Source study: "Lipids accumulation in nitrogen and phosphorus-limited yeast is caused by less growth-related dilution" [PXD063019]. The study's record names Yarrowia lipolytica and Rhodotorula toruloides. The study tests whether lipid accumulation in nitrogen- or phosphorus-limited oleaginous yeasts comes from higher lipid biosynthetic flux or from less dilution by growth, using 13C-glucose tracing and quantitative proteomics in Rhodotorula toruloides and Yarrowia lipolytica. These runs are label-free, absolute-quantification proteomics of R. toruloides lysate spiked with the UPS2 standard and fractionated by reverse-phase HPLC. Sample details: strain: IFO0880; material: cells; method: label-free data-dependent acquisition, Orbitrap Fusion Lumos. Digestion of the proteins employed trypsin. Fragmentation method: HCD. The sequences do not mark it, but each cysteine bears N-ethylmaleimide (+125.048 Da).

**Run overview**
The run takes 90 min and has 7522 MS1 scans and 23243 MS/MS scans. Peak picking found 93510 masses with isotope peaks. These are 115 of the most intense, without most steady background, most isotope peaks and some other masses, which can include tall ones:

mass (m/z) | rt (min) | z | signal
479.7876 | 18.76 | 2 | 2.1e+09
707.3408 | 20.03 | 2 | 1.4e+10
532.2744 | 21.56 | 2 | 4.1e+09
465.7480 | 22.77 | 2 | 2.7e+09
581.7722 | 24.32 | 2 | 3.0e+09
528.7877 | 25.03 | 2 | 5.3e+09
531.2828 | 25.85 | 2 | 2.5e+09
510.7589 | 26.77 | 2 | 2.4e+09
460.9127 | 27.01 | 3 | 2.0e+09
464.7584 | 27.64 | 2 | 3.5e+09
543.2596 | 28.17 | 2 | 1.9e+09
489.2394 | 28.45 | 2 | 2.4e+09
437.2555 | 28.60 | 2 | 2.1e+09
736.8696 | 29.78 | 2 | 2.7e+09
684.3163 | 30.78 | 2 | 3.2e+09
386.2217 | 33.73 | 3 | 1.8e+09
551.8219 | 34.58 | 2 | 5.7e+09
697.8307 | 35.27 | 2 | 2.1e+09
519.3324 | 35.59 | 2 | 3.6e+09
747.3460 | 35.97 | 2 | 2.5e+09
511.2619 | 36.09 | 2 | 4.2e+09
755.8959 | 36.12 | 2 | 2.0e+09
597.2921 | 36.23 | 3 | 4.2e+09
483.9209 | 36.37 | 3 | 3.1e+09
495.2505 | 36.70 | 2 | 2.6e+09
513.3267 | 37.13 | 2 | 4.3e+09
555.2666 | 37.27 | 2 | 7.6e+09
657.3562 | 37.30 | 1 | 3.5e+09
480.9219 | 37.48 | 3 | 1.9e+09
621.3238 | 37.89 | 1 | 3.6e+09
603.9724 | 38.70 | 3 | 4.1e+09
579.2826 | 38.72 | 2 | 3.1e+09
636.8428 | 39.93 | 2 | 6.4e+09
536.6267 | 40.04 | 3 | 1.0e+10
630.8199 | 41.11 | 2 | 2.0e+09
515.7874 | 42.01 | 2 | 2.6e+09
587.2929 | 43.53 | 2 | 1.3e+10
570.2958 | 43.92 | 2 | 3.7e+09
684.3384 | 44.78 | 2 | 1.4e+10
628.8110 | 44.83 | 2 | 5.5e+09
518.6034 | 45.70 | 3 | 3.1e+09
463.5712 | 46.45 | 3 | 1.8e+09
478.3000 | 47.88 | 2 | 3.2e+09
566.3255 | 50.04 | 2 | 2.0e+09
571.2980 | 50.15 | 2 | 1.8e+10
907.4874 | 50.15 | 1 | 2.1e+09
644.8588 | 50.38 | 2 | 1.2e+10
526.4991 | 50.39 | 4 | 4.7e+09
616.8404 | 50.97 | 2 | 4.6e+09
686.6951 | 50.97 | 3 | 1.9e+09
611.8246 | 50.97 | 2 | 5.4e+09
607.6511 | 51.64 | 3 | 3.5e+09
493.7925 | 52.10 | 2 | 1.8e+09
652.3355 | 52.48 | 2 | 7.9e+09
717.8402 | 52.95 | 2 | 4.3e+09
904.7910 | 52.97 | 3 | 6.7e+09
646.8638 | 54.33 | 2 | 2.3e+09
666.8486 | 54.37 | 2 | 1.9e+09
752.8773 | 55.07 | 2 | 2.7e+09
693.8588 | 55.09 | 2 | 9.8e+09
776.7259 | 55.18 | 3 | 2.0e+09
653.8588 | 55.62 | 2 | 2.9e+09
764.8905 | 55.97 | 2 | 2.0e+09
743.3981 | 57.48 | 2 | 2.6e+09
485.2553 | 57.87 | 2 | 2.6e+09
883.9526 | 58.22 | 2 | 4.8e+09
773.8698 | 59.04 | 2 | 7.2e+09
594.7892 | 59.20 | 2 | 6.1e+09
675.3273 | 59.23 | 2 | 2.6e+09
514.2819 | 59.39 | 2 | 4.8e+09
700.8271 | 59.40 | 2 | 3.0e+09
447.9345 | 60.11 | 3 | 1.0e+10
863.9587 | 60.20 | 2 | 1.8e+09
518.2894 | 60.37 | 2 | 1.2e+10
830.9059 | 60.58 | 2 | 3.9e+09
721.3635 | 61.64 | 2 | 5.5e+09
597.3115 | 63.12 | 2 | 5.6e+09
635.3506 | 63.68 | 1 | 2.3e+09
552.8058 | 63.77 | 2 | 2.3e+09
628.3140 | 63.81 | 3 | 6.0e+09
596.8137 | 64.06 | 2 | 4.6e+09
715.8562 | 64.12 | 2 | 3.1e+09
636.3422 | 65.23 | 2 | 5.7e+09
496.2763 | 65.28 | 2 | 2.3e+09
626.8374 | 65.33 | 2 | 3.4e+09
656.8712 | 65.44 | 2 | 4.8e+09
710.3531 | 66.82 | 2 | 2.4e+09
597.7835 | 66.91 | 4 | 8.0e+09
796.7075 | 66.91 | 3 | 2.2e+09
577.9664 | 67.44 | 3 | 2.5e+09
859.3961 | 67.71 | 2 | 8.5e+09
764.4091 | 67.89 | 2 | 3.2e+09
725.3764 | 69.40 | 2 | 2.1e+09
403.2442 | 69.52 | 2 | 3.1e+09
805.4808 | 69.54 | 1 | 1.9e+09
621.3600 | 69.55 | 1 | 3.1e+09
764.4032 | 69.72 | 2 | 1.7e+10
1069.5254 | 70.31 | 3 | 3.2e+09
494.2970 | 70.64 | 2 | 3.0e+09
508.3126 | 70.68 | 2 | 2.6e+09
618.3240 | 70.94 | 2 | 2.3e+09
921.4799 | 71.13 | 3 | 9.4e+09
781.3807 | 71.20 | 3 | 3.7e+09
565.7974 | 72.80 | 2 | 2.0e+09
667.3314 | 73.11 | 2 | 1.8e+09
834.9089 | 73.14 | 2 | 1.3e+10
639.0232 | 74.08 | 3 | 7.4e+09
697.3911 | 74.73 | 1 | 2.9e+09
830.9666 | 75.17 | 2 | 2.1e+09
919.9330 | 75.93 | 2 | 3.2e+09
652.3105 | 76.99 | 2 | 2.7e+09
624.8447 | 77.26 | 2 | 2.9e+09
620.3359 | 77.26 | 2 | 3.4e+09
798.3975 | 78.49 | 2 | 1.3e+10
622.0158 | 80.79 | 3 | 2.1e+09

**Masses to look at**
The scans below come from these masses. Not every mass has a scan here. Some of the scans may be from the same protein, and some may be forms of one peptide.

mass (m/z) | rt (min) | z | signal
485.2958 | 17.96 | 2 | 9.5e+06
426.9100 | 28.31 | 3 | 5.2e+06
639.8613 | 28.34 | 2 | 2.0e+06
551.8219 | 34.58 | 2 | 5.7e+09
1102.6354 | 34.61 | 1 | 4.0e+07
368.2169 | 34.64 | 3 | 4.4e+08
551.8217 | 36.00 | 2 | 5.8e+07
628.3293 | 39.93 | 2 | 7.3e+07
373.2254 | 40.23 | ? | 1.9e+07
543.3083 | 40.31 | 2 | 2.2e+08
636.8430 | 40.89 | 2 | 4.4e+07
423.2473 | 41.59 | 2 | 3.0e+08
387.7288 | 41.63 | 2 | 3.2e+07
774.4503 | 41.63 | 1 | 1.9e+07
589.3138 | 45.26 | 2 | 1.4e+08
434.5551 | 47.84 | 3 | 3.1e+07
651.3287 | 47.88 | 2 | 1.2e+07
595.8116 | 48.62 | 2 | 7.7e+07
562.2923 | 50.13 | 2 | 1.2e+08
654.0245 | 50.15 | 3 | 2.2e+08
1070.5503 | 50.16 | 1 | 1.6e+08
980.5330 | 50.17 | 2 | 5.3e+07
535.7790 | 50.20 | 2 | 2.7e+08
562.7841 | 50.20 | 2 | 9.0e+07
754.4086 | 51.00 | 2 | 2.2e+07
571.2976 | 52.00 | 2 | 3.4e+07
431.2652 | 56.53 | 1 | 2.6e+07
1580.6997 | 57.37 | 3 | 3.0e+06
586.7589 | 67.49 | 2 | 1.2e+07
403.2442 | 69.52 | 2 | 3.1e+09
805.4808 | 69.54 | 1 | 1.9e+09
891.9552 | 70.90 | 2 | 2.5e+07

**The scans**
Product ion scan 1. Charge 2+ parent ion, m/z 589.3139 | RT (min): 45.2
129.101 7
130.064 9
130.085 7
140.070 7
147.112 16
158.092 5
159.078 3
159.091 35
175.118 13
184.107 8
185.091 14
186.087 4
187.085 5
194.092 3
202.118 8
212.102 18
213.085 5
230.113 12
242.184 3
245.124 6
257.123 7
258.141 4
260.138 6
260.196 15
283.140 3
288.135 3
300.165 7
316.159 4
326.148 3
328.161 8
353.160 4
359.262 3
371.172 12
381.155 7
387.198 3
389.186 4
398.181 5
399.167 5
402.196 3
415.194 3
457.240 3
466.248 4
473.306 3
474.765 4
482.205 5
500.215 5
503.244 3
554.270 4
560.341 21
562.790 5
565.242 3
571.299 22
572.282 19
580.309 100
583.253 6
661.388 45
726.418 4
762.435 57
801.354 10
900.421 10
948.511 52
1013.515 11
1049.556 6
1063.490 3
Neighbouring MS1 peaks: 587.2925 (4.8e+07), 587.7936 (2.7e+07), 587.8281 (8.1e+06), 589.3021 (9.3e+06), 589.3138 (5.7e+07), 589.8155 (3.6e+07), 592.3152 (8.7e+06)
Labelled peaks: 129.10 (y1-H2O) | 130.09 (y1-NH3) | 147.11 (y1) | 159.09 (imm W) | 202.12 (a2) | 212.10 (b2-H2O) | 213.09 (b2-NH3) | 230.11 (b2) | 242.18 (y2-H2O) | 260.14 (int. TW-CO) | 260.20 (y2) | 288.14 (int. TW) | 359.26 (y3) | 398.18 (b3-H2O) | 399.17 (b3-NH3) | 402.20 (int. TSNV) | 466.25 (y8-NH3^2) | 473.31 (y4) | 474.77 (y8^2) | 500.22 (b4-NH3) | 560.34 (y5) | 580.31 (precursor-H2O^2) | 661.39 (y6) | 762.44 (y7) | 801.35 (b7-H2O) | 900.42 (b8-H2O) | 948.51 (y8) | 1013.52 (b9-H2O) | 1049.56 (y9)
Rank 1: QTWTTSNVLK (prob. 0.99)

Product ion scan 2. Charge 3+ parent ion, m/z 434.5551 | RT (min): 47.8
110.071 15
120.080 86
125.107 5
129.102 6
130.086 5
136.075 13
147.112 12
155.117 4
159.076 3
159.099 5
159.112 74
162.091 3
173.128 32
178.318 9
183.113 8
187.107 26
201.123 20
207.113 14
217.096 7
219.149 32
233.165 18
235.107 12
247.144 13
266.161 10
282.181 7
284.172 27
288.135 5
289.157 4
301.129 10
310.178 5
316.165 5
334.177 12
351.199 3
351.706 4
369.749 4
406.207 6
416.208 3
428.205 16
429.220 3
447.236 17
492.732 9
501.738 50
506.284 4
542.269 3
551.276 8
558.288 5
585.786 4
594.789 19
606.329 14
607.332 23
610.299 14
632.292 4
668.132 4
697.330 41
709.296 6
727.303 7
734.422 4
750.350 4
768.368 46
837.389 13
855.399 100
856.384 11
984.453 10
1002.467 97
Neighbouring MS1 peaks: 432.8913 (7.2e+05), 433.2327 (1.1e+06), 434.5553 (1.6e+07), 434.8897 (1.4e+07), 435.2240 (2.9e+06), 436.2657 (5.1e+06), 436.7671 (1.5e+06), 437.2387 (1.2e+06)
Labelled peaks: 110.07 (imm H) | 120.08 (imm F) | 129.10 (y1-H2O) | 130.09 (y1-NH3) | 136.08 (imm Y) | 147.11 (y1) | 159.08 (int. SA) | 159.11 (int. SV-CO) | 173.13 (a2) | 183.11 (b2-H2O) | 187.11 (int. SV) | 201.12 (b2) | 207.11 (int. FS-CO) | 217.10 (int. FS-H2O) | 219.15 (int. VF-CO) | 235.11 (int. FS) | 247.14 (int. VF) | 266.16 (y2-H2O) | 282.18 (b3-H2O) | 284.17 (y2) | 301.13 (int. YH) | 316.17 (int. SVF-H2O) | 334.18 (int. SVF) | 428.21 (y7^2) | 447.24 (y3) | 492.73 (y8-H2O^2) | 501.74 (y8^2) | 542.27 (y9-H2O^2) | 551.28 (y9^2) | 585.79 (y10-H2O^2) | 594.79 (y10^2) | 610.30 (y4) | 697.33 (y5) | 750.35 (y6-H2O) | 768.37 (y6) | 837.39 (y7-H2O) | 855.40 (y7) | 984.45 (y8-H2O) | 1002.47 (y8)
Rank 1: LSVFSASYYHK (prob. 0.99)

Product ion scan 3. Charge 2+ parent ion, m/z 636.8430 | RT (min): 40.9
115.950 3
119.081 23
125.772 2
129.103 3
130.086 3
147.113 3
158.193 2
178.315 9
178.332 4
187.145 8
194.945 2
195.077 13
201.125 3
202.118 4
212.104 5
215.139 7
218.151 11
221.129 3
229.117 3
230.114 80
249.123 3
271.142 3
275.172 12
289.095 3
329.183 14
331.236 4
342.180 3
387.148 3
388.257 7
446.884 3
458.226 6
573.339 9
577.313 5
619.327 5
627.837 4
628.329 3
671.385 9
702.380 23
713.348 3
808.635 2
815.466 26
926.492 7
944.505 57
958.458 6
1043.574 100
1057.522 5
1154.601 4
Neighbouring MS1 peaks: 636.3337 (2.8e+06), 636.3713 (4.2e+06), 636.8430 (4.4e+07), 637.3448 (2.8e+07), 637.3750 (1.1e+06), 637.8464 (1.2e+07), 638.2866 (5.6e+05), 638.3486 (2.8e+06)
Labelled peaks: 129.10 (y1-H2O) | 130.09 (y1-NH3) | 147.11 (y1) | 201.13 (y2-NH3) | 202.12 (a2) | 212.10 (b2-H2O) | 218.15 (y2) | 229.12 (int. VE) | 230.11 (b2) | 329.18 (b3) | 331.24 (y3) | 458.23 (b4) | 573.34 (y5) | 577.31 (y10-H2O^2) | 627.84 (precursor-H2O^2) | 628.33 (precursor-NH3^2) | 702.38 (y6) | 815.47 (y7) | 926.49 (y8-H2O) | 944.51 (y8) | 1043.57 (y9) | 1154.60 (y10-NH3)
Rank 1: TQVELENQIAK (prob. 0.99)

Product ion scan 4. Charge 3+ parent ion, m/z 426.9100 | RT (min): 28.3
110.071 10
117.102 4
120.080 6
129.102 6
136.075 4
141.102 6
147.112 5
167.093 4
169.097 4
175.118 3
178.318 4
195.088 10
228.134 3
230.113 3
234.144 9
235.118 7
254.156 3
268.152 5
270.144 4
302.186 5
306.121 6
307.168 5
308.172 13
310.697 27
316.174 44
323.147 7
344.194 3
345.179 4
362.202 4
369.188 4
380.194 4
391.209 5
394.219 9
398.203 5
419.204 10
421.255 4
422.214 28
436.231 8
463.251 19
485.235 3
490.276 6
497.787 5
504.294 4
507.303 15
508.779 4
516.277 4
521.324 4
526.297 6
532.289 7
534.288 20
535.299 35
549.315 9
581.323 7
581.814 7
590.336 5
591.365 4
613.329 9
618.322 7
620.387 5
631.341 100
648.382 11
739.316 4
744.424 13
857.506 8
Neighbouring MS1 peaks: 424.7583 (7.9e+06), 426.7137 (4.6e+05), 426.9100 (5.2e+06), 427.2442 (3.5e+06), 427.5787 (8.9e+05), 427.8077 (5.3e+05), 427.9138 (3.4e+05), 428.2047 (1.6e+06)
Labelled peaks: 110.07 (imm H) | 129.10 (y1-H2O) | 141.10 (int. PA-CO) | 147.11 (y1) | 167.09 (int. GH-CO) | 169.10 (int. PA) | 195.09 (int. GH) | 228.13 (b2) | 230.11 (int. TQ) | 234.14 (y2) | 268.15 (b5^2) | 270.14 (int. PAT) | 307.17 (y6-H2O^2) | 308.17 (int. GHL) | 316.17 (y6^2) | 323.15 (int. QGH) | 344.19 (y3-H2O) | 345.18 (y3-NH3) | 362.20 (y3) | 394.22 (a4) | 398.20 (int. PATQ) | 421.26 (int. GHLL) | 422.21 (b4) | 436.23 (int. QGHL) | 463.25 (y4) | 485.24 (int. PATQS) | 497.79 (y9^2) | 507.30 (a5) | 516.28 (y5-H2O) | 526.30 (y10^2) | 534.29 (y5) | 535.30 (b5) | 581.32 (y11-H2O^2) | 581.81 (y11-NH3^2) | 613.33 (y6-H2O) | 620.39 (a6) | 631.34 (y6) | 648.38 (b6) | 744.42 (y7) | 857.51 (y8)
Rank 1: VQGHLLPATQSK (prob. 0.99)

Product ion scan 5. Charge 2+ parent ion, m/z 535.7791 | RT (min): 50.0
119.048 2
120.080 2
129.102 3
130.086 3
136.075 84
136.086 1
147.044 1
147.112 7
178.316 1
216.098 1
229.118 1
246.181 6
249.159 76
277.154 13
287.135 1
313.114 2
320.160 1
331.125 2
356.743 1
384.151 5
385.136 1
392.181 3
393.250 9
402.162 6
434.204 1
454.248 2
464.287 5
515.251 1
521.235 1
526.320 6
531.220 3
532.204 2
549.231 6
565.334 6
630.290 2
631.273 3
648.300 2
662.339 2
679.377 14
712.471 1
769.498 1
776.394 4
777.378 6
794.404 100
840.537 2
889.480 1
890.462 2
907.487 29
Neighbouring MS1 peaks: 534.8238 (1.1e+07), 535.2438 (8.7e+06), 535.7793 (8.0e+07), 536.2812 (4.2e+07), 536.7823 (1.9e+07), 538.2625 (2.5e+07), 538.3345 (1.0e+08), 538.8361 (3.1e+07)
Labelled peaks: 120.08 (imm F) | 129.10 (y1-H2O) | 130.09 (y1-NH3) | 136.08 (imm Y) | 147.11 (y1) | 216.10 (int. NT) | 229.12 (int. LD) | 246.18 (y2) | 249.16 (a2) | 277.15 (b2) | 287.14 (int. NTA) | 313.11 (int. DNT-H2O) | 320.16 (int. TAF) | 331.13 (int. DNT) | 392.18 (b3) | 393.25 (y3) | 402.16 (int. DNTA) | 434.20 (int. NTAF) | 454.25 (y8^2) | 464.29 (y4) | 565.33 (y5) | 679.38 (y6) | 776.39 (y7-H2O) | 777.38 (y7-NH3) | 794.40 (y7) | 889.48 (y8-H2O) | 890.46 (y8-NH3) | 907.49 (y8)
Rank 1: YLDNTAFVK (prob. 0.99)

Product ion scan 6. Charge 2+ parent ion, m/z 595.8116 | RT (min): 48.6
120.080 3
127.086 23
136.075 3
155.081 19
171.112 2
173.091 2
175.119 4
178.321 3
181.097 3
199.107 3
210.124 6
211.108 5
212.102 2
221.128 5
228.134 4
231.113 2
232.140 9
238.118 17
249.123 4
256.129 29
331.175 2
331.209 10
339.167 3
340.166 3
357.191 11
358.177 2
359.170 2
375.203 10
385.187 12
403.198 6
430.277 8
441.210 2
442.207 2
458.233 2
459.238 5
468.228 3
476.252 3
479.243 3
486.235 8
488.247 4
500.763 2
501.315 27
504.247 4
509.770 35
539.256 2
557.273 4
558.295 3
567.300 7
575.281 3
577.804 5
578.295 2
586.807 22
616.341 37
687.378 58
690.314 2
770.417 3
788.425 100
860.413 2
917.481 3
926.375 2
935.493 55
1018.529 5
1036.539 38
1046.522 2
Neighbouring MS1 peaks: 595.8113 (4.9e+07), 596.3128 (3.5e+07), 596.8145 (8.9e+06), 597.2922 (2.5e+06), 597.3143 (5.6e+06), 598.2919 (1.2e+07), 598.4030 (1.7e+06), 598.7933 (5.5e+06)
Labelled peaks: 120.08 (imm F) | 127.09 (a2) | 155.08 (b2) | 171.11 (int. AV) | 173.09 (int. TA) | 175.12 (y1) | 181.10 (int. PT-H2O) | 199.11 (int. PT) | 221.13 (int. TF-CO) | 228.13 (a3) | 231.11 (int. TF-H2O) | 232.14 (y2) | 238.12 (b3-H2O) | 249.12 (int. TF) | 256.13 (b3) | 331.21 (y3) | 375.20 (a4) | 385.19 (b4-H2O) | 403.20 (b4) | 430.28 (y4) | 476.25 (a5) | 486.24 (b5-H2O) | 501.32 (y5) | 504.25 (b5) | 509.77 (y10-H2O^2) | 557.27 (b6-H2O) | 558.30 (y11-H2O^2) | 567.30 (y11^2) | 575.28 (b6) | 586.81 (precursor-H2O^2) | 616.34 (y6) | 687.38 (y7) | 690.31 (b7) | 770.42 (y8-H2O) | 788.43 (y8) | 860.41 (b9) | 917.48 (y9-H2O) | 935.49 (y9) | 1018.53 (y10-H2O) | 1036.54 (y10)
Rank 1: GPTFTADAVVGR (prob. 0.99)

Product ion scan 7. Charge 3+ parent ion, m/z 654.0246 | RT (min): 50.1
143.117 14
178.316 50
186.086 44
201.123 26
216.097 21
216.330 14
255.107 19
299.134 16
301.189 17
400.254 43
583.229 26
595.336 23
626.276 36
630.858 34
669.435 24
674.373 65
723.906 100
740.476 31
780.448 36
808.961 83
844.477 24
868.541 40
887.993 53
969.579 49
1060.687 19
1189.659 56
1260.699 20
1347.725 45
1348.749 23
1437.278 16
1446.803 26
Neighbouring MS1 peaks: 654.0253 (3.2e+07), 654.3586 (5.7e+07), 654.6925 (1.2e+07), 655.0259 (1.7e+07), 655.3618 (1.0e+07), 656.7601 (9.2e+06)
Labelled peaks: 186.09 (b2) | 216.10 (int. SAG) | 255.11 (b3-H2O) | 400.25 (y4) | 595.34 (y11^2) | 630.86 (y12^2) | 669.44 (y6) | 674.37 (y13^2) | 723.91 (y14^2) | 740.48 (y7) | 780.45 (y15^2) | 808.96 (y16^2) | 844.48 (y17^2) | 868.54 (y8) | 887.99 (y18^2) | 969.58 (y9) | 1189.66 (y11) | 1260.70 (y12) | 1347.73 (y13) | 1446.80 (y14)
Rank 1: ANSAGIVSAGYTQALRPGVK (prob. 0.99)

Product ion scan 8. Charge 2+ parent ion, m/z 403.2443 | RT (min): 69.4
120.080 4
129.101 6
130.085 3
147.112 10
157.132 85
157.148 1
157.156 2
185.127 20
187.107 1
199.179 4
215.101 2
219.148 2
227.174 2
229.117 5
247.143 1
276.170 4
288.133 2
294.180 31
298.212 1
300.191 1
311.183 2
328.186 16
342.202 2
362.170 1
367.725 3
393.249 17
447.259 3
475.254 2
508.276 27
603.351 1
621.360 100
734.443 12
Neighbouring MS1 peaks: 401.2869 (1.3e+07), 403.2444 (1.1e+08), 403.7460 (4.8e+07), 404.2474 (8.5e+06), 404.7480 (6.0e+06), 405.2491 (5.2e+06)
Labelled peaks: 120.08 (imm F) | 129.10 (y1-H2O) | 130.09 (y1-NH3) | 147.11 (y1) | 157.13 (a2) | 185.13 (b2) | 187.11 (int. DV-CO) | 199.18 (int. LL-CO) | 215.10 (int. DV) | 219.15 (int. VF-CO) | 227.17 (int. LL) | 229.12 (int. LD) | 247.14 (int. VF) | 276.17 (y2-H2O) | 294.18 (y2) | 298.21 (b3) | 311.18 (y5^2) | 328.19 (int. LDV) | 342.20 (int. LLD) | 362.17 (int. DVF) | 367.73 (y6^2) | 393.25 (y3) | 475.25 (int. LDVF) | 508.28 (y4) | 603.35 (y5-H2O) | 621.36 (y5) | 734.44 (y6)
Rank 1: ALLDVFK (prob. 0.99)

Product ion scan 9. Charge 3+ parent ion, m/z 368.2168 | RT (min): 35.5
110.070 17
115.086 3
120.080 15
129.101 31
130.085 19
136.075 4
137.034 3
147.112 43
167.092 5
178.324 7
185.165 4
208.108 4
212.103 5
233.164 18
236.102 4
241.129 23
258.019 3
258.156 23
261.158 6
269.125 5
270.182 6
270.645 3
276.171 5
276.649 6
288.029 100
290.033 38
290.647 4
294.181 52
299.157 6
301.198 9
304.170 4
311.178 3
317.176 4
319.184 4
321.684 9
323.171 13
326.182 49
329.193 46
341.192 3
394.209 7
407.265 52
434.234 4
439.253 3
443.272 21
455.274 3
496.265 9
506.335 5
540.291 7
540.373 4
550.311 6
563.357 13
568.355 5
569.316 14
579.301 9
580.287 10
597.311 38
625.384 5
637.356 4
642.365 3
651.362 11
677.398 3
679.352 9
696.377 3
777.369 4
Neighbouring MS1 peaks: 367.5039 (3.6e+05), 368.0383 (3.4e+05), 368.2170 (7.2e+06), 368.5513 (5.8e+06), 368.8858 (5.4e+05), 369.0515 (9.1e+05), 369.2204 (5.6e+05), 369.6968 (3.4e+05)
Labelled peaks: 120.08 (imm F) | 129.10 (y1-H2O) | 130.09 (y1-NH3) | 147.11 (y1) | 212.10 (int. PN) | 233.16 (int. LF-CO) | 241.13 (b2-NH3) | 258.16 (b2) | 261.16 (int. LF) | 269.13 (int. PNG) | 270.18 (int. GVL) | 270.65 (b5^2) | 276.17 (y2-H2O) | 290.65 (b6-NH3^2) | 294.18 (y2) | 299.16 (b6^2) | 301.20 (a3) | 311.18 (b3-H2O) | 329.19 (b3) | 407.27 (y3) | 506.34 (y4) | 540.29 (b5) | 563.36 (y5) | 569.32 (a6) | 579.30 (b6-H2O) | 580.29 (b6-NH3) | 597.31 (b6) | 677.40 (y6) | 679.35 (b7-NH3) | 696.38 (b7)
Rank 1: TRAPNGVLFK (prob. 0.99)

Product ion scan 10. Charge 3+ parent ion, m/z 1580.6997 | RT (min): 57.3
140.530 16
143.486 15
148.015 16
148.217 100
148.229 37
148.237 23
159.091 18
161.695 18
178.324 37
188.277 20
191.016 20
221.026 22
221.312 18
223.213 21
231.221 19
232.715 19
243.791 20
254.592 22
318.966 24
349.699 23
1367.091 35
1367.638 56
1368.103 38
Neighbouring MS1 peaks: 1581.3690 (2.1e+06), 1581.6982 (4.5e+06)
Labelled peaks: none made
Rank 1: unassigned

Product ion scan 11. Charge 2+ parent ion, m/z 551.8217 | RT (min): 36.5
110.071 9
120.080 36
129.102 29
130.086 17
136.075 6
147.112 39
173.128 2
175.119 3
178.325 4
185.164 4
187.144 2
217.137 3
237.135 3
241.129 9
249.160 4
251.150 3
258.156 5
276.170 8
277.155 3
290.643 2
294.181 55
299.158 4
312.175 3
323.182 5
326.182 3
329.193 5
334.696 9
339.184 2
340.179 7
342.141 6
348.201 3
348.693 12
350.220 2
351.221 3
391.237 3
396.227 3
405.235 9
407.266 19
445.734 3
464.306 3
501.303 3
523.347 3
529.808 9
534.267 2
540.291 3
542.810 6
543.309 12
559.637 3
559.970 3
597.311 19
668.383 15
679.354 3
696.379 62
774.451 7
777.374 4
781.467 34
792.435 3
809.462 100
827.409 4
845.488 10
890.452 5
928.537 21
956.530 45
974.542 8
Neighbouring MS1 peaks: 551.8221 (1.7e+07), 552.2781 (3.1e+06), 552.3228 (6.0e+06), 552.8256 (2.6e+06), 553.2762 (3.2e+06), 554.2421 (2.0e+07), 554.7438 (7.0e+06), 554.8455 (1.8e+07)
The same neutral mass as scan 9, in a different charge state. Recurring here: that scan's b3, b5, b6, b6^2, b7, y1, y2 and y3.
Labelled peaks: 120.08 (imm F) | 129.10 (y1-H2O) | 130.09 (y1-NH3) | 147.11 (y1) | 241.13 (b2-NH3) | 258.16 (b2) | 276.17 (y2-H2O) | 277.16 (y2-NH3) | 290.64 (b6-NH3^2) | 294.18 (y2) | 299.16 (b6^2) | 329.19 (b3) | 340.18 (b7-NH3^2) | 348.69 (b7^2) | 396.23 (b8-H2O^2) | 405.24 (b8^2) | 407.27 (y3) | 501.30 (y9^2) | 540.29 (b5) | 543.31 (precursor-NH3^2) | 597.31 (b6) | 668.38 (a7) | 679.35 (b7-NH3) | 696.38 (b7) | 774.45 (y7) | 781.47 (a8) | 792.44 (b8-NH3) | 809.46 (b8) | 845.49 (y8) | 928.54 (a9) | 956.53 (b9)
Rank 1: TRAPNGVLFK (prob. 0.99)

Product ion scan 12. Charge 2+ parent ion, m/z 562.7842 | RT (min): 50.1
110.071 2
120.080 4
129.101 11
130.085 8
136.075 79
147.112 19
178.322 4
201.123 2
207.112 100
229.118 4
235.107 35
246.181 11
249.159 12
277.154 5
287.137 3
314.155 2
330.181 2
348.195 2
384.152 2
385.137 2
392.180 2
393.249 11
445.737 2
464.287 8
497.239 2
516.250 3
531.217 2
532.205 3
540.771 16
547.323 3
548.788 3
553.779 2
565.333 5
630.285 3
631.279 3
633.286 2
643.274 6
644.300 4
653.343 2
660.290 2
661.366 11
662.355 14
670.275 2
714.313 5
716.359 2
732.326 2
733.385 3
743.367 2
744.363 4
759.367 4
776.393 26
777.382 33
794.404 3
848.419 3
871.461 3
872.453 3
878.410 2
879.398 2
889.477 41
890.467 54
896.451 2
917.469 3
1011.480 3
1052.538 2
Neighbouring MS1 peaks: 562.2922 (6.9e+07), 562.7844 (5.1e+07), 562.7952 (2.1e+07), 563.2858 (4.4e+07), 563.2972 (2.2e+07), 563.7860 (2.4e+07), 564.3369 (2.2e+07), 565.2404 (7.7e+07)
Against scan 5, the neutral mass is about 54.01 Da heavier. The two peak together, so the shorter may have broken off the longer in the ion source. Recurring here: that scan's y1, y2, y3, y4 and y5.
Labelled peaks: 120.08 (imm F) | 129.10 (y1-H2O) | 130.09 (y1-NH3) | 136.08 (imm Y) | 147.11 (y1) | 201.12 (int. LD-CO) | 207.11 (a2) | 229.12 (int. LD) | 235.11 (b2) | 246.18 (y2) | 249.16 (int. YL-CO) | 277.15 (int. YL) | 330.18 (b3-H2O) | 348.20 (b3) | 385.14 (int. DN(-17.03)TA) | 392.18 (int. YLD) | 393.25 (y3) | 445.74 (y8^2) | 464.29 (y4) | 547.32 (y5-H2O) | 553.78 (precursor-H2O^2) | 565.33 (y5) | 643.27 (b6-H2O) | 662.36 (y6) | 714.31 (b7-H2O) | 732.33 (b7) | 759.37 (y7-H2O) | 777.38 (y7) | 872.45 (y8-H2O) | 879.40 (b8) | 890.47 (y8)
Rank 1: AYLDN(-17.03)TAFVK (prob. 0.75)

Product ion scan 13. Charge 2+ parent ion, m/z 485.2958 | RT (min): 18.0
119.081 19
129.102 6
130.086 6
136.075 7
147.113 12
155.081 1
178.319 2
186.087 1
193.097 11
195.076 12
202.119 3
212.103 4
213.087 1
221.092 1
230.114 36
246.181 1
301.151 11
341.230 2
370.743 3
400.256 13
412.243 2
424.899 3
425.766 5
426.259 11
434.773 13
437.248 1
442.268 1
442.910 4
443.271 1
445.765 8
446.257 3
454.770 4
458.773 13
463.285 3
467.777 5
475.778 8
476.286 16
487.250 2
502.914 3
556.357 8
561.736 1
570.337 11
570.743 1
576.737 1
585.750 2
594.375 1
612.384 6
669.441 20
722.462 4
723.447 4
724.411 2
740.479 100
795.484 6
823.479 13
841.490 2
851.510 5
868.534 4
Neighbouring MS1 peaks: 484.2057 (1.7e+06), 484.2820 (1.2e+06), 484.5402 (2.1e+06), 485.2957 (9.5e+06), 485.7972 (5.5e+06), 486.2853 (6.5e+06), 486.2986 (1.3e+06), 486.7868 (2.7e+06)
Relative to scan 7, the neutral mass is about 990.47 Da lighter. Shared peaks include scan 7's y4, y6, y7 and y8.
Labelled peaks: 129.10 (y1-H2O) | 130.09 (y1-NH3) | 147.11 (y1) | 155.08 (int. PG) | 202.12 (a2) | 212.10 (b2-H2O) | 213.09 (b2-NH3) | 230.11 (b2) | 246.18 (y2) | 301.15 (b3) | 341.23 (int. ALR) | 370.74 (y7^2) | 400.26 (y4) | 412.24 (b8^2) | 426.26 (y8-NH3^2) | 434.77 (y8^2) | 476.29 (precursor-H2O^2) | 556.36 (y5) | 570.34 (b5) | 669.44 (y6) | 723.45 (y7-NH3) | 724.41 (b7) | 740.48 (y7) | 795.48 (a8) | 823.48 (b8) | 851.51 (y8-NH3) | 868.53 (y8)
Rank 1: TQALRPGVK (prob. 0.99)

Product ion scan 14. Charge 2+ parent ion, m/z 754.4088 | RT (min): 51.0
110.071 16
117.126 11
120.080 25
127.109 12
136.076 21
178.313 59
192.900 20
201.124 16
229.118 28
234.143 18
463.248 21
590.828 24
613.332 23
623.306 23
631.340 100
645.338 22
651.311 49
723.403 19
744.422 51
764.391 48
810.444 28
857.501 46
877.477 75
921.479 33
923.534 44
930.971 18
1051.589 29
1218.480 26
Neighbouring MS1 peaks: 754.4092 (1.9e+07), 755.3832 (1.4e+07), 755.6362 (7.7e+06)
Relative to scan 4, this peptide measures about 229.09 Da heavier. Recurring here: scan 4's y2, y4, y6, y7 and y8. Shifted by that mass: that scan's b4 to 651.31 (b6 here), b5 to 764.39 (b7 here), b6 to 877.48 (b8 here).
Labelled peaks: 110.07 (imm H) | 201.12 (a2) | 229.12 (b2) | 234.14 (y2) | 463.25 (y4) | 590.83 (y11^2) | 613.33 (y6-H2O) | 631.34 (y6) | 651.31 (b6) | 744.42 (y7) | 764.39 (b7) | 857.50 (y8) | 877.48 (b8) | 1051.59 (y10)
Rank 1: LDVQ(+0.98)GHLLPATQSK (prob. 0.98)

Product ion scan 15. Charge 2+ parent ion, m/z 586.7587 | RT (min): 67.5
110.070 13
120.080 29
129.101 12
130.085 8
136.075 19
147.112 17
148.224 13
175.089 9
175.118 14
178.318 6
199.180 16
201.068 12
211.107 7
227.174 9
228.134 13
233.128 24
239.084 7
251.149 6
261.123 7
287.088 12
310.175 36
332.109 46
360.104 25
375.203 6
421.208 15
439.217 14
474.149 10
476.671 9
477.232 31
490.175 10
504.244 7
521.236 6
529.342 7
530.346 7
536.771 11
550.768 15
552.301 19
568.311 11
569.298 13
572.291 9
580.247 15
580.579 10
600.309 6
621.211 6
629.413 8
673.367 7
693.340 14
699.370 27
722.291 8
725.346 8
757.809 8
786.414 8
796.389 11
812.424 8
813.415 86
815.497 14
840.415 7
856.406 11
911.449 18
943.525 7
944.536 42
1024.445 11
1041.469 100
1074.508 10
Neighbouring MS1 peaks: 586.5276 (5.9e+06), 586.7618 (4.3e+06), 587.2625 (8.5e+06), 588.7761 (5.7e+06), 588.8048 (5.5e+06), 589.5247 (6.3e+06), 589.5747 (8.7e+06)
Labelled peaks: 120.08 (imm F) | 129.10 (y1-H2O) | 130.09 (y1-NH3) | 136.08 (imm Y) | 147.11 (y1) | 310.18 (y2) | 332.11 (a2) | 360.10 (b2) | 375.20 (int. NFL) | 421.21 (y3-H2O) | 439.22 (y3) | 474.15 (b3) | 490.18 (int. CNF) | 504.24 (int. NFLE) | 521.24 (y7^2) | 552.30 (y4) | 621.21 (b4) | 699.37 (y5) | 796.39 (y6-NH3) | 813.42 (y6) | 1024.45 (y7-NH3) | 1041.47 (y7)
Rank 1: MCNFLEYK (prob. 0.99)

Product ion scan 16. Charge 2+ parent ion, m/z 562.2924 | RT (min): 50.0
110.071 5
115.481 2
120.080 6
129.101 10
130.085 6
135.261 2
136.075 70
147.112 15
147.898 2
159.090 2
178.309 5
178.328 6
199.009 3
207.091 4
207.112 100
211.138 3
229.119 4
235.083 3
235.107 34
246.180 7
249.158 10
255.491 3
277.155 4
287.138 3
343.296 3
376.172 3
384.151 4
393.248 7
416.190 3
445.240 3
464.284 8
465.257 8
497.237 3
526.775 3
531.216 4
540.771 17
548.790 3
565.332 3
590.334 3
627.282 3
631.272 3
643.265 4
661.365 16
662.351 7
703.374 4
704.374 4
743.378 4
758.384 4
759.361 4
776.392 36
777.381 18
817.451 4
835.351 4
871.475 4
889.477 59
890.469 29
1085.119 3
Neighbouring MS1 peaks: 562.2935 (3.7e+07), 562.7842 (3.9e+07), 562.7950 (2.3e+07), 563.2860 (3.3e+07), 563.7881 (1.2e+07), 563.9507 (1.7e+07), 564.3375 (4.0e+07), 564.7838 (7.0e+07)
Compared with scan 5, this peptide measures about 53.03 Da heavier. Shared peaks include scan 5's y1, y2, y3, y4 and y5.
Labelled peaks: 120.08 (imm F) | 129.10 (y1-H2O) | 130.09 (y1-NH3) | 136.08 (imm Y) | 147.11 (y1) | 207.11 (a2) | 235.11 (b2) | 246.18 (y2) | 249.16 (int. YL-CO) | 277.16 (int. YL) | 384.15 (int. D(-18.01)NTA) | 393.25 (y3) | 445.24 (y8^2) | 464.28 (y4) | 526.78 (y9^2) | 565.33 (y5) | 643.27 (b6-NH3) | 661.37 (y6-H2O) | 662.35 (y6-NH3) | 758.38 (y7-H2O) | 759.36 (y7-NH3) | 776.39 (y7) | 889.48 (y8)
Rank 1: AYLD(-18.01)NTAFVK (prob. 0.55); else AYLDNT(-18.01)AFVK (prob. 0.25)

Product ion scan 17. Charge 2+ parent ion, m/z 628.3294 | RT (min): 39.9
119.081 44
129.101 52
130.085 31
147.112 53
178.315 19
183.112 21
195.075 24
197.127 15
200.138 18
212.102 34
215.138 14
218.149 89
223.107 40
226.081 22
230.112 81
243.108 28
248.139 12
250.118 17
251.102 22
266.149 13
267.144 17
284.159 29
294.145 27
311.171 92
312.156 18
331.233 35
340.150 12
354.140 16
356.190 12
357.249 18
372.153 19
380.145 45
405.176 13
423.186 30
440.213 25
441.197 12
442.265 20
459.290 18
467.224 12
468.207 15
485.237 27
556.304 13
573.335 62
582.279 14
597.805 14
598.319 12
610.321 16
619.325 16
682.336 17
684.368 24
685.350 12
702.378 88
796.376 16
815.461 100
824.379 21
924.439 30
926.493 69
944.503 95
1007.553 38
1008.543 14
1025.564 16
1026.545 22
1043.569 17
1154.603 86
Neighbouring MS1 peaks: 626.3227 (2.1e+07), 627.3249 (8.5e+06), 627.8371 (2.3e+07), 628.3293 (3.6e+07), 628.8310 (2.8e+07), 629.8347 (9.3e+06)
Labelled peaks: none made
Rank 1: none found

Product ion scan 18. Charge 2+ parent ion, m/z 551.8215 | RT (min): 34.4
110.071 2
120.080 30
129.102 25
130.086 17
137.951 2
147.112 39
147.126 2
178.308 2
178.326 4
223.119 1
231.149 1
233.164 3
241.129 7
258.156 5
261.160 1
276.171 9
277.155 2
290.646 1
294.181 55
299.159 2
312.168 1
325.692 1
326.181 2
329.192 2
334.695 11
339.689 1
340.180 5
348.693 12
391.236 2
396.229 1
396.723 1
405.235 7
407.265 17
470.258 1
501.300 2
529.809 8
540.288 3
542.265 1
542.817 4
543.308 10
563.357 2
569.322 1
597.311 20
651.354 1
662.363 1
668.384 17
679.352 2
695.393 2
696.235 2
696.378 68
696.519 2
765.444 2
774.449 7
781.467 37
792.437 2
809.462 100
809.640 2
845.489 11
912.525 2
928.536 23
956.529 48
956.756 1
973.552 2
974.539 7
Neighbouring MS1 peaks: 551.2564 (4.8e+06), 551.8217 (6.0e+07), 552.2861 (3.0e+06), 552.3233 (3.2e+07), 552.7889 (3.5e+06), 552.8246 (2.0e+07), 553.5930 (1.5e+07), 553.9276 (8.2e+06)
The same neutral mass as scan 9, at another charge. The peaks in common include that scan's b5, b6, b6^2, b7, y1, y2, y3 and y5.
Labelled peaks: 120.08 (imm F) | 129.10 (y1-H2O) | 130.09 (y1-NH3) | 147.11 (y1) | 233.16 (int. LF-CO) | 241.13 (b2-NH3) | 258.16 (b2) | 261.16 (int. LF) | 276.17 (y2-H2O) | 277.16 (y2-NH3) | 290.65 (b6-NH3^2) | 294.18 (y2) | 299.16 (b6^2) | 312.17 (b3-NH3) | 329.19 (b3) | 339.69 (b7-H2O^2) | 340.18 (b7-NH3^2) | 348.69 (b7^2) | 396.23 (b8-H2O^2) | 396.72 (b8-NH3^2) | 405.24 (b8^2) | 407.27 (y3) | 470.26 (b9-NH3^2) | 501.30 (y9^2) | 540.29 (b5) | 542.82 (precursor-H2O^2) | 543.31 (precursor-NH3^2) | 563.36 (y5) | 597.31 (b6) | 668.38 (a7) | 679.35 (b7-NH3) | 696.38 (b7) | 774.45 (y7) | 781.47 (a8) | 792.44 (b8-NH3) | 809.46 (b8) | 845.49 (y8) | 928.54 (a9) | 956.53 (b9)
Rank 1: TRAPNGVLFK (prob. 0.99)

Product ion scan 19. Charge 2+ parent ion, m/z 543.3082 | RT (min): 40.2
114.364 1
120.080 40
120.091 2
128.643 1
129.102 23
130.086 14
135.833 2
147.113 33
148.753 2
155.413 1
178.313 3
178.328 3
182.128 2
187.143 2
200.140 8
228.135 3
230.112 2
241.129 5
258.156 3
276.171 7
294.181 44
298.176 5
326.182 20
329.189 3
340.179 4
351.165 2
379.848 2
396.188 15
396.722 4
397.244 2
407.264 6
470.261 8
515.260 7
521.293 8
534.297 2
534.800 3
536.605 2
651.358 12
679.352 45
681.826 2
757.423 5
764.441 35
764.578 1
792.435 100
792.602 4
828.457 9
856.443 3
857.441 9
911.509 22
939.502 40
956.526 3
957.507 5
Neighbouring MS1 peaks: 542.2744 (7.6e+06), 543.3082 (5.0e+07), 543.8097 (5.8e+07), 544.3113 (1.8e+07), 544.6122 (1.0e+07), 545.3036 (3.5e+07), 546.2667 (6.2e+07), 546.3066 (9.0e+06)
Compared with scan 18, this peptide measures about 17.03 Da lighter. Shared peaks include scan 18's b2, b3, y1, y2 and y3. Moved by the same mass, divided by the ion's charge: that scan's b7 to 679.35, b7^2 to 340.18, b8 to 792.44, b8^2 to 396.72, b9 to 939.50.
Labelled peaks: 120.08 (imm F) | 129.10 (y1-H2O) | 130.09 (y1-NH3) | 147.11 (y1) | 241.13 (b2-NH3) | 258.16 (b2) | 276.17 (y2-H2O) | 294.18 (y2) | 329.19 (b3) | 340.18 (b7^2) | 351.17 (int. PN(-17.03)GV) | 396.72 (b8^2) | 407.26 (y3) | 534.30 (precursor-H2O^2) | 534.80 (precursor-NH3^2) | 651.36 (a7) | 679.35 (b7) | 757.42 (y7) | 764.44 (a8) | 792.44 (b8) | 828.46 (y8) | 911.51 (a9) | 939.50 (b9)
Rank 1: TRAPN(-17.03)GVLFK (prob. 0.70)

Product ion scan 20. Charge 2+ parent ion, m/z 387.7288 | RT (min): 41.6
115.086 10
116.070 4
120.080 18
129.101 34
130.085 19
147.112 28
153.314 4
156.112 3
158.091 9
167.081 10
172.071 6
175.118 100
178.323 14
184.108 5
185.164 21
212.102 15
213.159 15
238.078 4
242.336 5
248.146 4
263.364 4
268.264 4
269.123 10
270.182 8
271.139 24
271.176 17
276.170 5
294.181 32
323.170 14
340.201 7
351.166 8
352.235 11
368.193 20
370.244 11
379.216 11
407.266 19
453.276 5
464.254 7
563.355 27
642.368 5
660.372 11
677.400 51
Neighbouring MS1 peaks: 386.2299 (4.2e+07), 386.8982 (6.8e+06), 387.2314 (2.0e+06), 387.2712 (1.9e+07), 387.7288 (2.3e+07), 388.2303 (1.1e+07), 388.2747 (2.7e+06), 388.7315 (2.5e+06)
Relative to scan 18, the neutral mass is about 328.19 Da lighter. The peaks in common include scan 18's y1, y2, y3 and y5. Moved by the same mass: that scan's b5 to 212.10 (b2 here), b6 to 269.12 (b3 here), b7 to 368.19 (b4 here).
Labelled peaks: 120.08 (imm F) | 129.10 (y1-H2O) | 130.09 (y1-NH3) | 147.11 (y1) | 172.07 (int. NG) | 184.11 (a2) | 185.16 (int. VL-CO) | 212.10 (b2) | 213.16 (int. VL) | 269.12 (b3) | 270.18 (int. GVL) | 271.14 (int. NGV) | 276.17 (y2-H2O) | 294.18 (y2) | 340.20 (a4) | 351.17 (b4-NH3) | 368.19 (b4) | 379.22 (precursor-NH3^2) | 407.27 (y3) | 464.25 (b5-NH3) | 563.36 (y5) | 660.37 (y6-NH3) | 677.40 (y6)
Rank 1: PNGVLFK (prob. 0.99)

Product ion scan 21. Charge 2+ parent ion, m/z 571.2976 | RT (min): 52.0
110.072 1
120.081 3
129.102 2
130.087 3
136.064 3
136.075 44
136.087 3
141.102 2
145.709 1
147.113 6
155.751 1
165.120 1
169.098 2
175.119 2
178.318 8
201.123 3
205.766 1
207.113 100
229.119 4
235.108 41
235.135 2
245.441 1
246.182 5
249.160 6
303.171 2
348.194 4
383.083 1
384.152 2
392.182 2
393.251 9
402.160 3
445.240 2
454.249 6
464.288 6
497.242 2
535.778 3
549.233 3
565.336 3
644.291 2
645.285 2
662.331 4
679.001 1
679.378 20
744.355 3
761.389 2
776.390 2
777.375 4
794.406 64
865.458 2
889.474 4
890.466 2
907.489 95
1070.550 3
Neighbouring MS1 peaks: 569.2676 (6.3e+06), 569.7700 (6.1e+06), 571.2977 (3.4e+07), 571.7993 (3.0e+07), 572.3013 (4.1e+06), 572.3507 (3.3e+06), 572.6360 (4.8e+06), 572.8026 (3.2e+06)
Relative to scan 5, this peptide measures about 71.04 Da heavier. Shared peaks include scan 5's y2, y3, y4, y5, y6, y7, y8 and y8^2. Shifted by that mass: scan 5's b2 to 348.19 (b3 here).
Labelled peaks: 120.08 (imm F) | 129.10 (y1-H2O) | 130.09 (y1-NH3) | 136.08 (imm Y) | 147.11 (y1) | 201.12 (int. LD-CO) | 207.11 (a2) | 229.12 (int. LD) | 235.11 (b2) | 246.18 (y2) | 348.19 (b3) | 392.18 (int. YLD) | 393.25 (y3) | 402.16 (int. DNTA) | 445.24 (y8-H2O^2) | 454.25 (y8^2) | 464.29 (y4) | 535.78 (y9^2) | 565.34 (y5) | 679.38 (y6) | 776.39 (y7-H2O) | 777.38 (y7-NH3) | 794.41 (y7) | 889.47 (y8-H2O) | 890.47 (y8-NH3) | 907.49 (y8) | 1070.55 (y9)
Rank 1: AYLDNTAFVK (prob. 0.99)

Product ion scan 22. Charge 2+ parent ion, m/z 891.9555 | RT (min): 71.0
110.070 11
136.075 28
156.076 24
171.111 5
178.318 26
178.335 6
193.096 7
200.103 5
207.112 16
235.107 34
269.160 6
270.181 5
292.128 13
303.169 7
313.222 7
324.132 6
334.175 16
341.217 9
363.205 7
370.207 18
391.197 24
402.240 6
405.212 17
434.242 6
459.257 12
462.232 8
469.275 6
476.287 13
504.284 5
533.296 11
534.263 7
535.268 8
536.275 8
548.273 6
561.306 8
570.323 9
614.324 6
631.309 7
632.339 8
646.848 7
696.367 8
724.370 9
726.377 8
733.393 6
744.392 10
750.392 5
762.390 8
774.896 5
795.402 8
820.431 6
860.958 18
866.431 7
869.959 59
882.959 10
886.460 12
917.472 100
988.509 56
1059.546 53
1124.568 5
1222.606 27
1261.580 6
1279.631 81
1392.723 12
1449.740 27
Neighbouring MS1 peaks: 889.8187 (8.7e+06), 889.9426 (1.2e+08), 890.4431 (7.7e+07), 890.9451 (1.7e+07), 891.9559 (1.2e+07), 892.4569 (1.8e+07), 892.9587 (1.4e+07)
Labelled peaks: 110.07 (imm H) | 136.08 (imm Y) | 156.08 (y1) | 171.11 (int. AV) | 207.11 (a2) | 235.11 (b2) | 269.16 (y2) | 270.18 (int. VGL) | 292.13 (int. GYA) | 334.18 (b3) | 341.22 (int. AVGL) | 363.21 (a4) | 370.21 (y3) | 391.20 (b4) | 405.21 (int. LGYA) | 469.28 (y4) | 476.29 (a5) | 504.28 (b5) | 548.27 (int. PSYTV) | 561.31 (b6) | 570.32 (y5) | 631.31 (y12-H2O^2) | 696.37 (a7) | 724.37 (b7) | 733.39 (y6) | 774.90 (y15^2) | 795.40 (b8) | 820.43 (y7) | 866.43 (b9) | 882.96 (precursor-H2O^2) | 917.47 (y8) | 988.51 (y9) | 1059.55 (y10) | 1222.61 (y11) | 1279.63 (y12) | 1392.72 (y13) | 1449.74 (y14)
Rank 1: YAVGLGYAAPSYTVTLH (prob. 0.99)

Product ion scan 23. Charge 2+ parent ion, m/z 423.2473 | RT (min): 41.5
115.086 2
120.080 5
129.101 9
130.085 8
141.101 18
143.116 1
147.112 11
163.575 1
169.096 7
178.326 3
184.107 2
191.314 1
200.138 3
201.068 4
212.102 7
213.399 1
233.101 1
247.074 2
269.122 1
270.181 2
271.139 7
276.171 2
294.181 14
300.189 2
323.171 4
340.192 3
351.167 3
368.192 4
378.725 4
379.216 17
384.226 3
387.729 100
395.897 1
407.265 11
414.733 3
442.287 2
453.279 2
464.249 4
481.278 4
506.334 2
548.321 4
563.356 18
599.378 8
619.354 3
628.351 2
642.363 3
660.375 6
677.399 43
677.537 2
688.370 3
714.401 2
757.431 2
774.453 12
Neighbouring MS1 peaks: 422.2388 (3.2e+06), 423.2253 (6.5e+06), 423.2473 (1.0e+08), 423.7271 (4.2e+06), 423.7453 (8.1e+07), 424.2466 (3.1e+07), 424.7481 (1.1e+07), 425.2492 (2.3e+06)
Relative to scan 20, the neutral mass is about 71.04 Da heavier. Recurring here: that scan's y1, y2, y3, y5 and y6.
Labelled peaks: 120.08 (imm F) | 129.10 (y1-H2O) | 130.09 (y1-NH3) | 141.10 (a2) | 147.11 (y1) | 169.10 (b2) | 184.11 (int. PN-CO) | 212.10 (int. PN) | 269.12 (int. PNG) | 270.18 (int. GVL) | 271.14 (int. NGV) | 276.17 (y2-H2O) | 294.18 (y2) | 368.19 (int. PNGV) | 379.22 (y7-NH3^2) | 384.23 (int. NGVL) | 387.73 (y7^2) | 407.27 (y3) | 414.73 (precursor-NH3^2) | 481.28 (int. PNGVL) | 506.33 (y4) | 563.36 (y5) | 660.38 (y6-NH3) | 677.40 (y6) | 757.43 (y7-NH3) | 774.45 (y7)
Rank 1: APNGVLFK (prob. 0.99)

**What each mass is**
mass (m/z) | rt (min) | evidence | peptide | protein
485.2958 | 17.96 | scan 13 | TQALRPGVK | BY PROTMAP: gi|472585755|gb|EMS23306.1| voltage-dependent ion-selective channel [Rhodosporidium toruloides NP11] gi|647400558|emb|CDR46128.1| RHTO0S12e00760g1_1 [Rhodosporidium toruloides] (A0A0K3CMF3)
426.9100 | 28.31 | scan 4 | VQGHLLPATQSK | BY PROTMAP: gi|472585755|gb|EMS23306.1| voltage-dependent ion-selective channel [Rhodosporidium toruloides NP11] gi|647400558|emb|CDR46128.1| RHTO0S12e00760g1_1 [Rhodosporidium toruloides] (A0A0K3CMF3)
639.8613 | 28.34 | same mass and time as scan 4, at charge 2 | VQGHLLPATQSK | BY PROTMAP: gi|472585755|gb|EMS23306.1| voltage-dependent ion-selective channel [Rhodosporidium toruloides NP11] gi|647400558|emb|CDR46128.1| RHTO0S12e00760g1_1 [Rhodosporidium toruloides] (A0A0K3CMF3)
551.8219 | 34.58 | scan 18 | TRAPNGVLFK | BY PROTMAP: gi|472585755|gb|EMS23306.1| voltage-dependent ion-selective channel [Rhodosporidium toruloides NP11] gi|647400558|emb|CDR46128.1| RHTO0S12e00760g1_1 [Rhodosporidium toruloides] (A0A0K3CMF3)
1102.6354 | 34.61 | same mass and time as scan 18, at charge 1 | TRAPNGVLFK | BY PROTMAP: gi|472585755|gb|EMS23306.1| voltage-dependent ion-selective channel [Rhodosporidium toruloides NP11] gi|647400558|emb|CDR46128.1| RHTO0S12e00760g1_1 [Rhodosporidium toruloides] (A0A0K3CMF3)
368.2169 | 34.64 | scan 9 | TRAPNGVLFK | BY PROTMAP: gi|472585755|gb|EMS23306.1| voltage-dependent ion-selective channel [Rhodosporidium toruloides NP11] gi|647400558|emb|CDR46128.1| RHTO0S12e00760g1_1 [Rhodosporidium toruloides] (A0A0K3CMF3)
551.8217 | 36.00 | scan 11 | TRAPNGVLFK | BY PROTMAP: gi|472585755|gb|EMS23306.1| voltage-dependent ion-selective channel [Rhodosporidium toruloides NP11] gi|647400558|emb|CDR46128.1| RHTO0S12e00760g1_1 [Rhodosporidium toruloides] (A0A0K3CMF3)
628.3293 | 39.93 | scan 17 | no label | -
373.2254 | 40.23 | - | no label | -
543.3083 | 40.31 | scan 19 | TRAPN(-17.03)GVLFK (uncertain) | BY PROTMAP: gi|472585755|gb|EMS23306.1| voltage-dependent ion-selective channel [Rhodosporidium toruloides NP11] gi|647400558|emb|CDR46128.1| RHTO0S12e00760g1_1 [Rhodosporidium toruloides] (A0A0K3CMF3), if the peptide is right
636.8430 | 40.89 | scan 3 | TQVELENQIAK | BY PROTMAP: gi|472585755|gb|EMS23306.1| voltage-dependent ion-selective channel [Rhodosporidium toruloides NP11] gi|647400558|emb|CDR46128.1| RHTO0S12e00760g1_1 [Rhodosporidium toruloides] (A0A0K3CMF3)
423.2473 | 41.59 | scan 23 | APNGVLFK | BY PROTMAP: gi|472585755|gb|EMS23306.1| voltage-dependent ion-selective channel [Rhodosporidium toruloides NP11] gi|647400558|emb|CDR46128.1| RHTO0S12e00760g1_1 [Rhodosporidium toruloides] (A0A0K3CMF3)
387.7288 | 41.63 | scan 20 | PNGVLFK | BY PROTMAP: gi|472585755|gb|EMS23306.1| voltage-dependent ion-selective channel [Rhodosporidium toruloides NP11] gi|647400558|emb|CDR46128.1| RHTO0S12e00760g1_1 [Rhodosporidium toruloides] (A0A0K3CMF3)
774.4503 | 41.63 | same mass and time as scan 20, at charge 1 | PNGVLFK | BY PROTMAP: gi|472585755|gb|EMS23306.1| voltage-dependent ion-selective channel [Rhodosporidium toruloides NP11] gi|647400558|emb|CDR46128.1| RHTO0S12e00760g1_1 [Rhodosporidium toruloides] (A0A0K3CMF3)
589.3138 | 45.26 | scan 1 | QTWTTSNVLK | BY PROTMAP: gi|472585755|gb|EMS23306.1| voltage-dependent ion-selective channel [Rhodosporidium toruloides NP11] gi|647400558|emb|CDR46128.1| RHTO0S12e00760g1_1 [Rhodosporidium toruloides] (A0A0K3CMF3)
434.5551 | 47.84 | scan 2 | LSVFSASYYHK | BY PROTMAP: gi|472585755|gb|EMS23306.1| voltage-dependent ion-selective channel [Rhodosporidium toruloides NP11] gi|647400558|emb|CDR46128.1| RHTO0S12e00760g1_1 [Rhodosporidium toruloides] (A0A0K3CMF3)
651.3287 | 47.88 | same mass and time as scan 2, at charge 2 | LSVFSASYYHK | BY PROTMAP: gi|472585755|gb|EMS23306.1| voltage-dependent ion-selective channel [Rhodosporidium toruloides NP11] gi|647400558|emb|CDR46128.1| RHTO0S12e00760g1_1 [Rhodosporidium toruloides] (A0A0K3CMF3)
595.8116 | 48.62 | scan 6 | GPTFTADAVVGR | BY PROTMAP: gi|472585755|gb|EMS23306.1| voltage-dependent ion-selective channel [Rhodosporidium toruloides NP11] gi|647400558|emb|CDR46128.1| RHTO0S12e00760g1_1 [Rhodosporidium toruloides] (A0A0K3CMF3)
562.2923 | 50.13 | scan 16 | AYLD(-18.01)NTAFVK (uncertain) | BY PROTMAP: gi|472585755|gb|EMS23306.1| voltage-dependent ion-selective channel [Rhodosporidium toruloides NP11] gi|647400558|emb|CDR46128.1| RHTO0S12e00760g1_1 [Rhodosporidium toruloides] (A0A0K3CMF3), if the peptide is right
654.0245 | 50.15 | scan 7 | ANSAGIVSAGYTQALRPGVK | BY PROTMAP: gi|472585755|gb|EMS23306.1| voltage-dependent ion-selective channel [Rhodosporidium toruloides NP11] gi|647400558|emb|CDR46128.1| RHTO0S12e00760g1_1 [Rhodosporidium toruloides] (A0A0K3CMF3)
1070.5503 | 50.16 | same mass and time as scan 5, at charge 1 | YLDNTAFVK | BY PROTMAP: gi|472585755|gb|EMS23306.1| voltage-dependent ion-selective channel [Rhodosporidium toruloides NP11] gi|647400558|emb|CDR46128.1| RHTO0S12e00760g1_1 [Rhodosporidium toruloides] (A0A0K3CMF3)
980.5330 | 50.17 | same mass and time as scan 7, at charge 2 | ANSAGIVSAGYTQALRPGVK | BY PROTMAP: gi|472585755|gb|EMS23306.1| voltage-dependent ion-selective channel [Rhodosporidium toruloides NP11] gi|647400558|emb|CDR46128.1| RHTO0S12e00760g1_1 [Rhodosporidium toruloides] (A0A0K3CMF3)
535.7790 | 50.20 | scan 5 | YLDNTAFVK | BY PROTMAP: gi|472585755|gb|EMS23306.1| voltage-dependent ion-selective channel [Rhodosporidium toruloides NP11] gi|647400558|emb|CDR46128.1| RHTO0S12e00760g1_1 [Rhodosporidium toruloides] (A0A0K3CMF3)
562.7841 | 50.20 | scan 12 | AYLDN(-17.03)TAFVK (uncertain) | BY PROTMAP: gi|472585755|gb|EMS23306.1| voltage-dependent ion-selective channel [Rhodosporidium toruloides NP11] gi|647400558|emb|CDR46128.1| RHTO0S12e00760g1_1 [Rhodosporidium toruloides] (A0A0K3CMF3), if the peptide is right
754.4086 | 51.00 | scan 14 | LDVQ(+0.98)GHLLPATQSK | BY PROTMAP: gi|472585755|gb|EMS23306.1| voltage-dependent ion-selective channel [Rhodosporidium toruloides NP11] gi|647400558|emb|CDR46128.1| RHTO0S12e00760g1_1 [Rhodosporidium toruloides] (A0A0K3CMF3)
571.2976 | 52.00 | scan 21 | AYLDNTAFVK | BY PROTMAP: gi|472585755|gb|EMS23306.1| voltage-dependent ion-selective channel [Rhodosporidium toruloides NP11] gi|647400558|emb|CDR46128.1| RHTO0S12e00760g1_1 [Rhodosporidium toruloides] (A0A0K3CMF3)
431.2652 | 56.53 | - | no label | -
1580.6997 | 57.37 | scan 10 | no label | -
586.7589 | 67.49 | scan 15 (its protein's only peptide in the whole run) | MCNFLEYK | AP complex subunit sigma (A0A061BIE1) (rests on one peptide)
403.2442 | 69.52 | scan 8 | ALLDVFK | BY PROTMAP: gi|472585755|gb|EMS23306.1| voltage-dependent ion-selective channel [Rhodosporidium toruloides NP11] gi|647400558|emb|CDR46128.1| RHTO0S12e00760g1_1 [Rhodosporidium toruloides] (A0A0K3CMF3)
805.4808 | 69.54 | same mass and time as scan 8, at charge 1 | ALLDVFK | BY PROTMAP: gi|472585755|gb|EMS23306.1| voltage-dependent ion-selective channel [Rhodosporidium toruloides NP11] gi|647400558|emb|CDR46128.1| RHTO0S12e00760g1_1 [Rhodosporidium toruloides] (A0A0K3CMF3)
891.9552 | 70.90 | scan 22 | YAVGLGYAAPSYTVTLH | BY PROTMAP: gi|472585755|gb|EMS23306.1| voltage-dependent ion-selective channel [Rhodosporidium toruloides NP11] gi|647400558|emb|CDR46128.1| RHTO0S12e00760g1_1 [Rhodosporidium toruloides] (A0A0K3CMF3)

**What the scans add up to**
- Scans 1, 2, 3, 4, 5, 6, 7, 8, 9, 11, 13, 14, 18, 20, 21, 22 and 23: 15 peptides of BY PROTMAP: gi|472585755|gb|EMS23306.1| voltage-dependent ion-selective channel [Rhodosporidium toruloides NP11] gi|647400558|emb|CDR46128.1| RHTO0S12e00760g1_1 [Rhodosporidium toruloides] (FGENESH: predicted gene_14.240, A0A0K3CMF3). These scans cover residues 40-49, 80-100, 104-117, 134-152, 173-189, 194-204, 234-243 and 246-265 of its 292 residues. Scans 12, 16 and 19 may belong here too.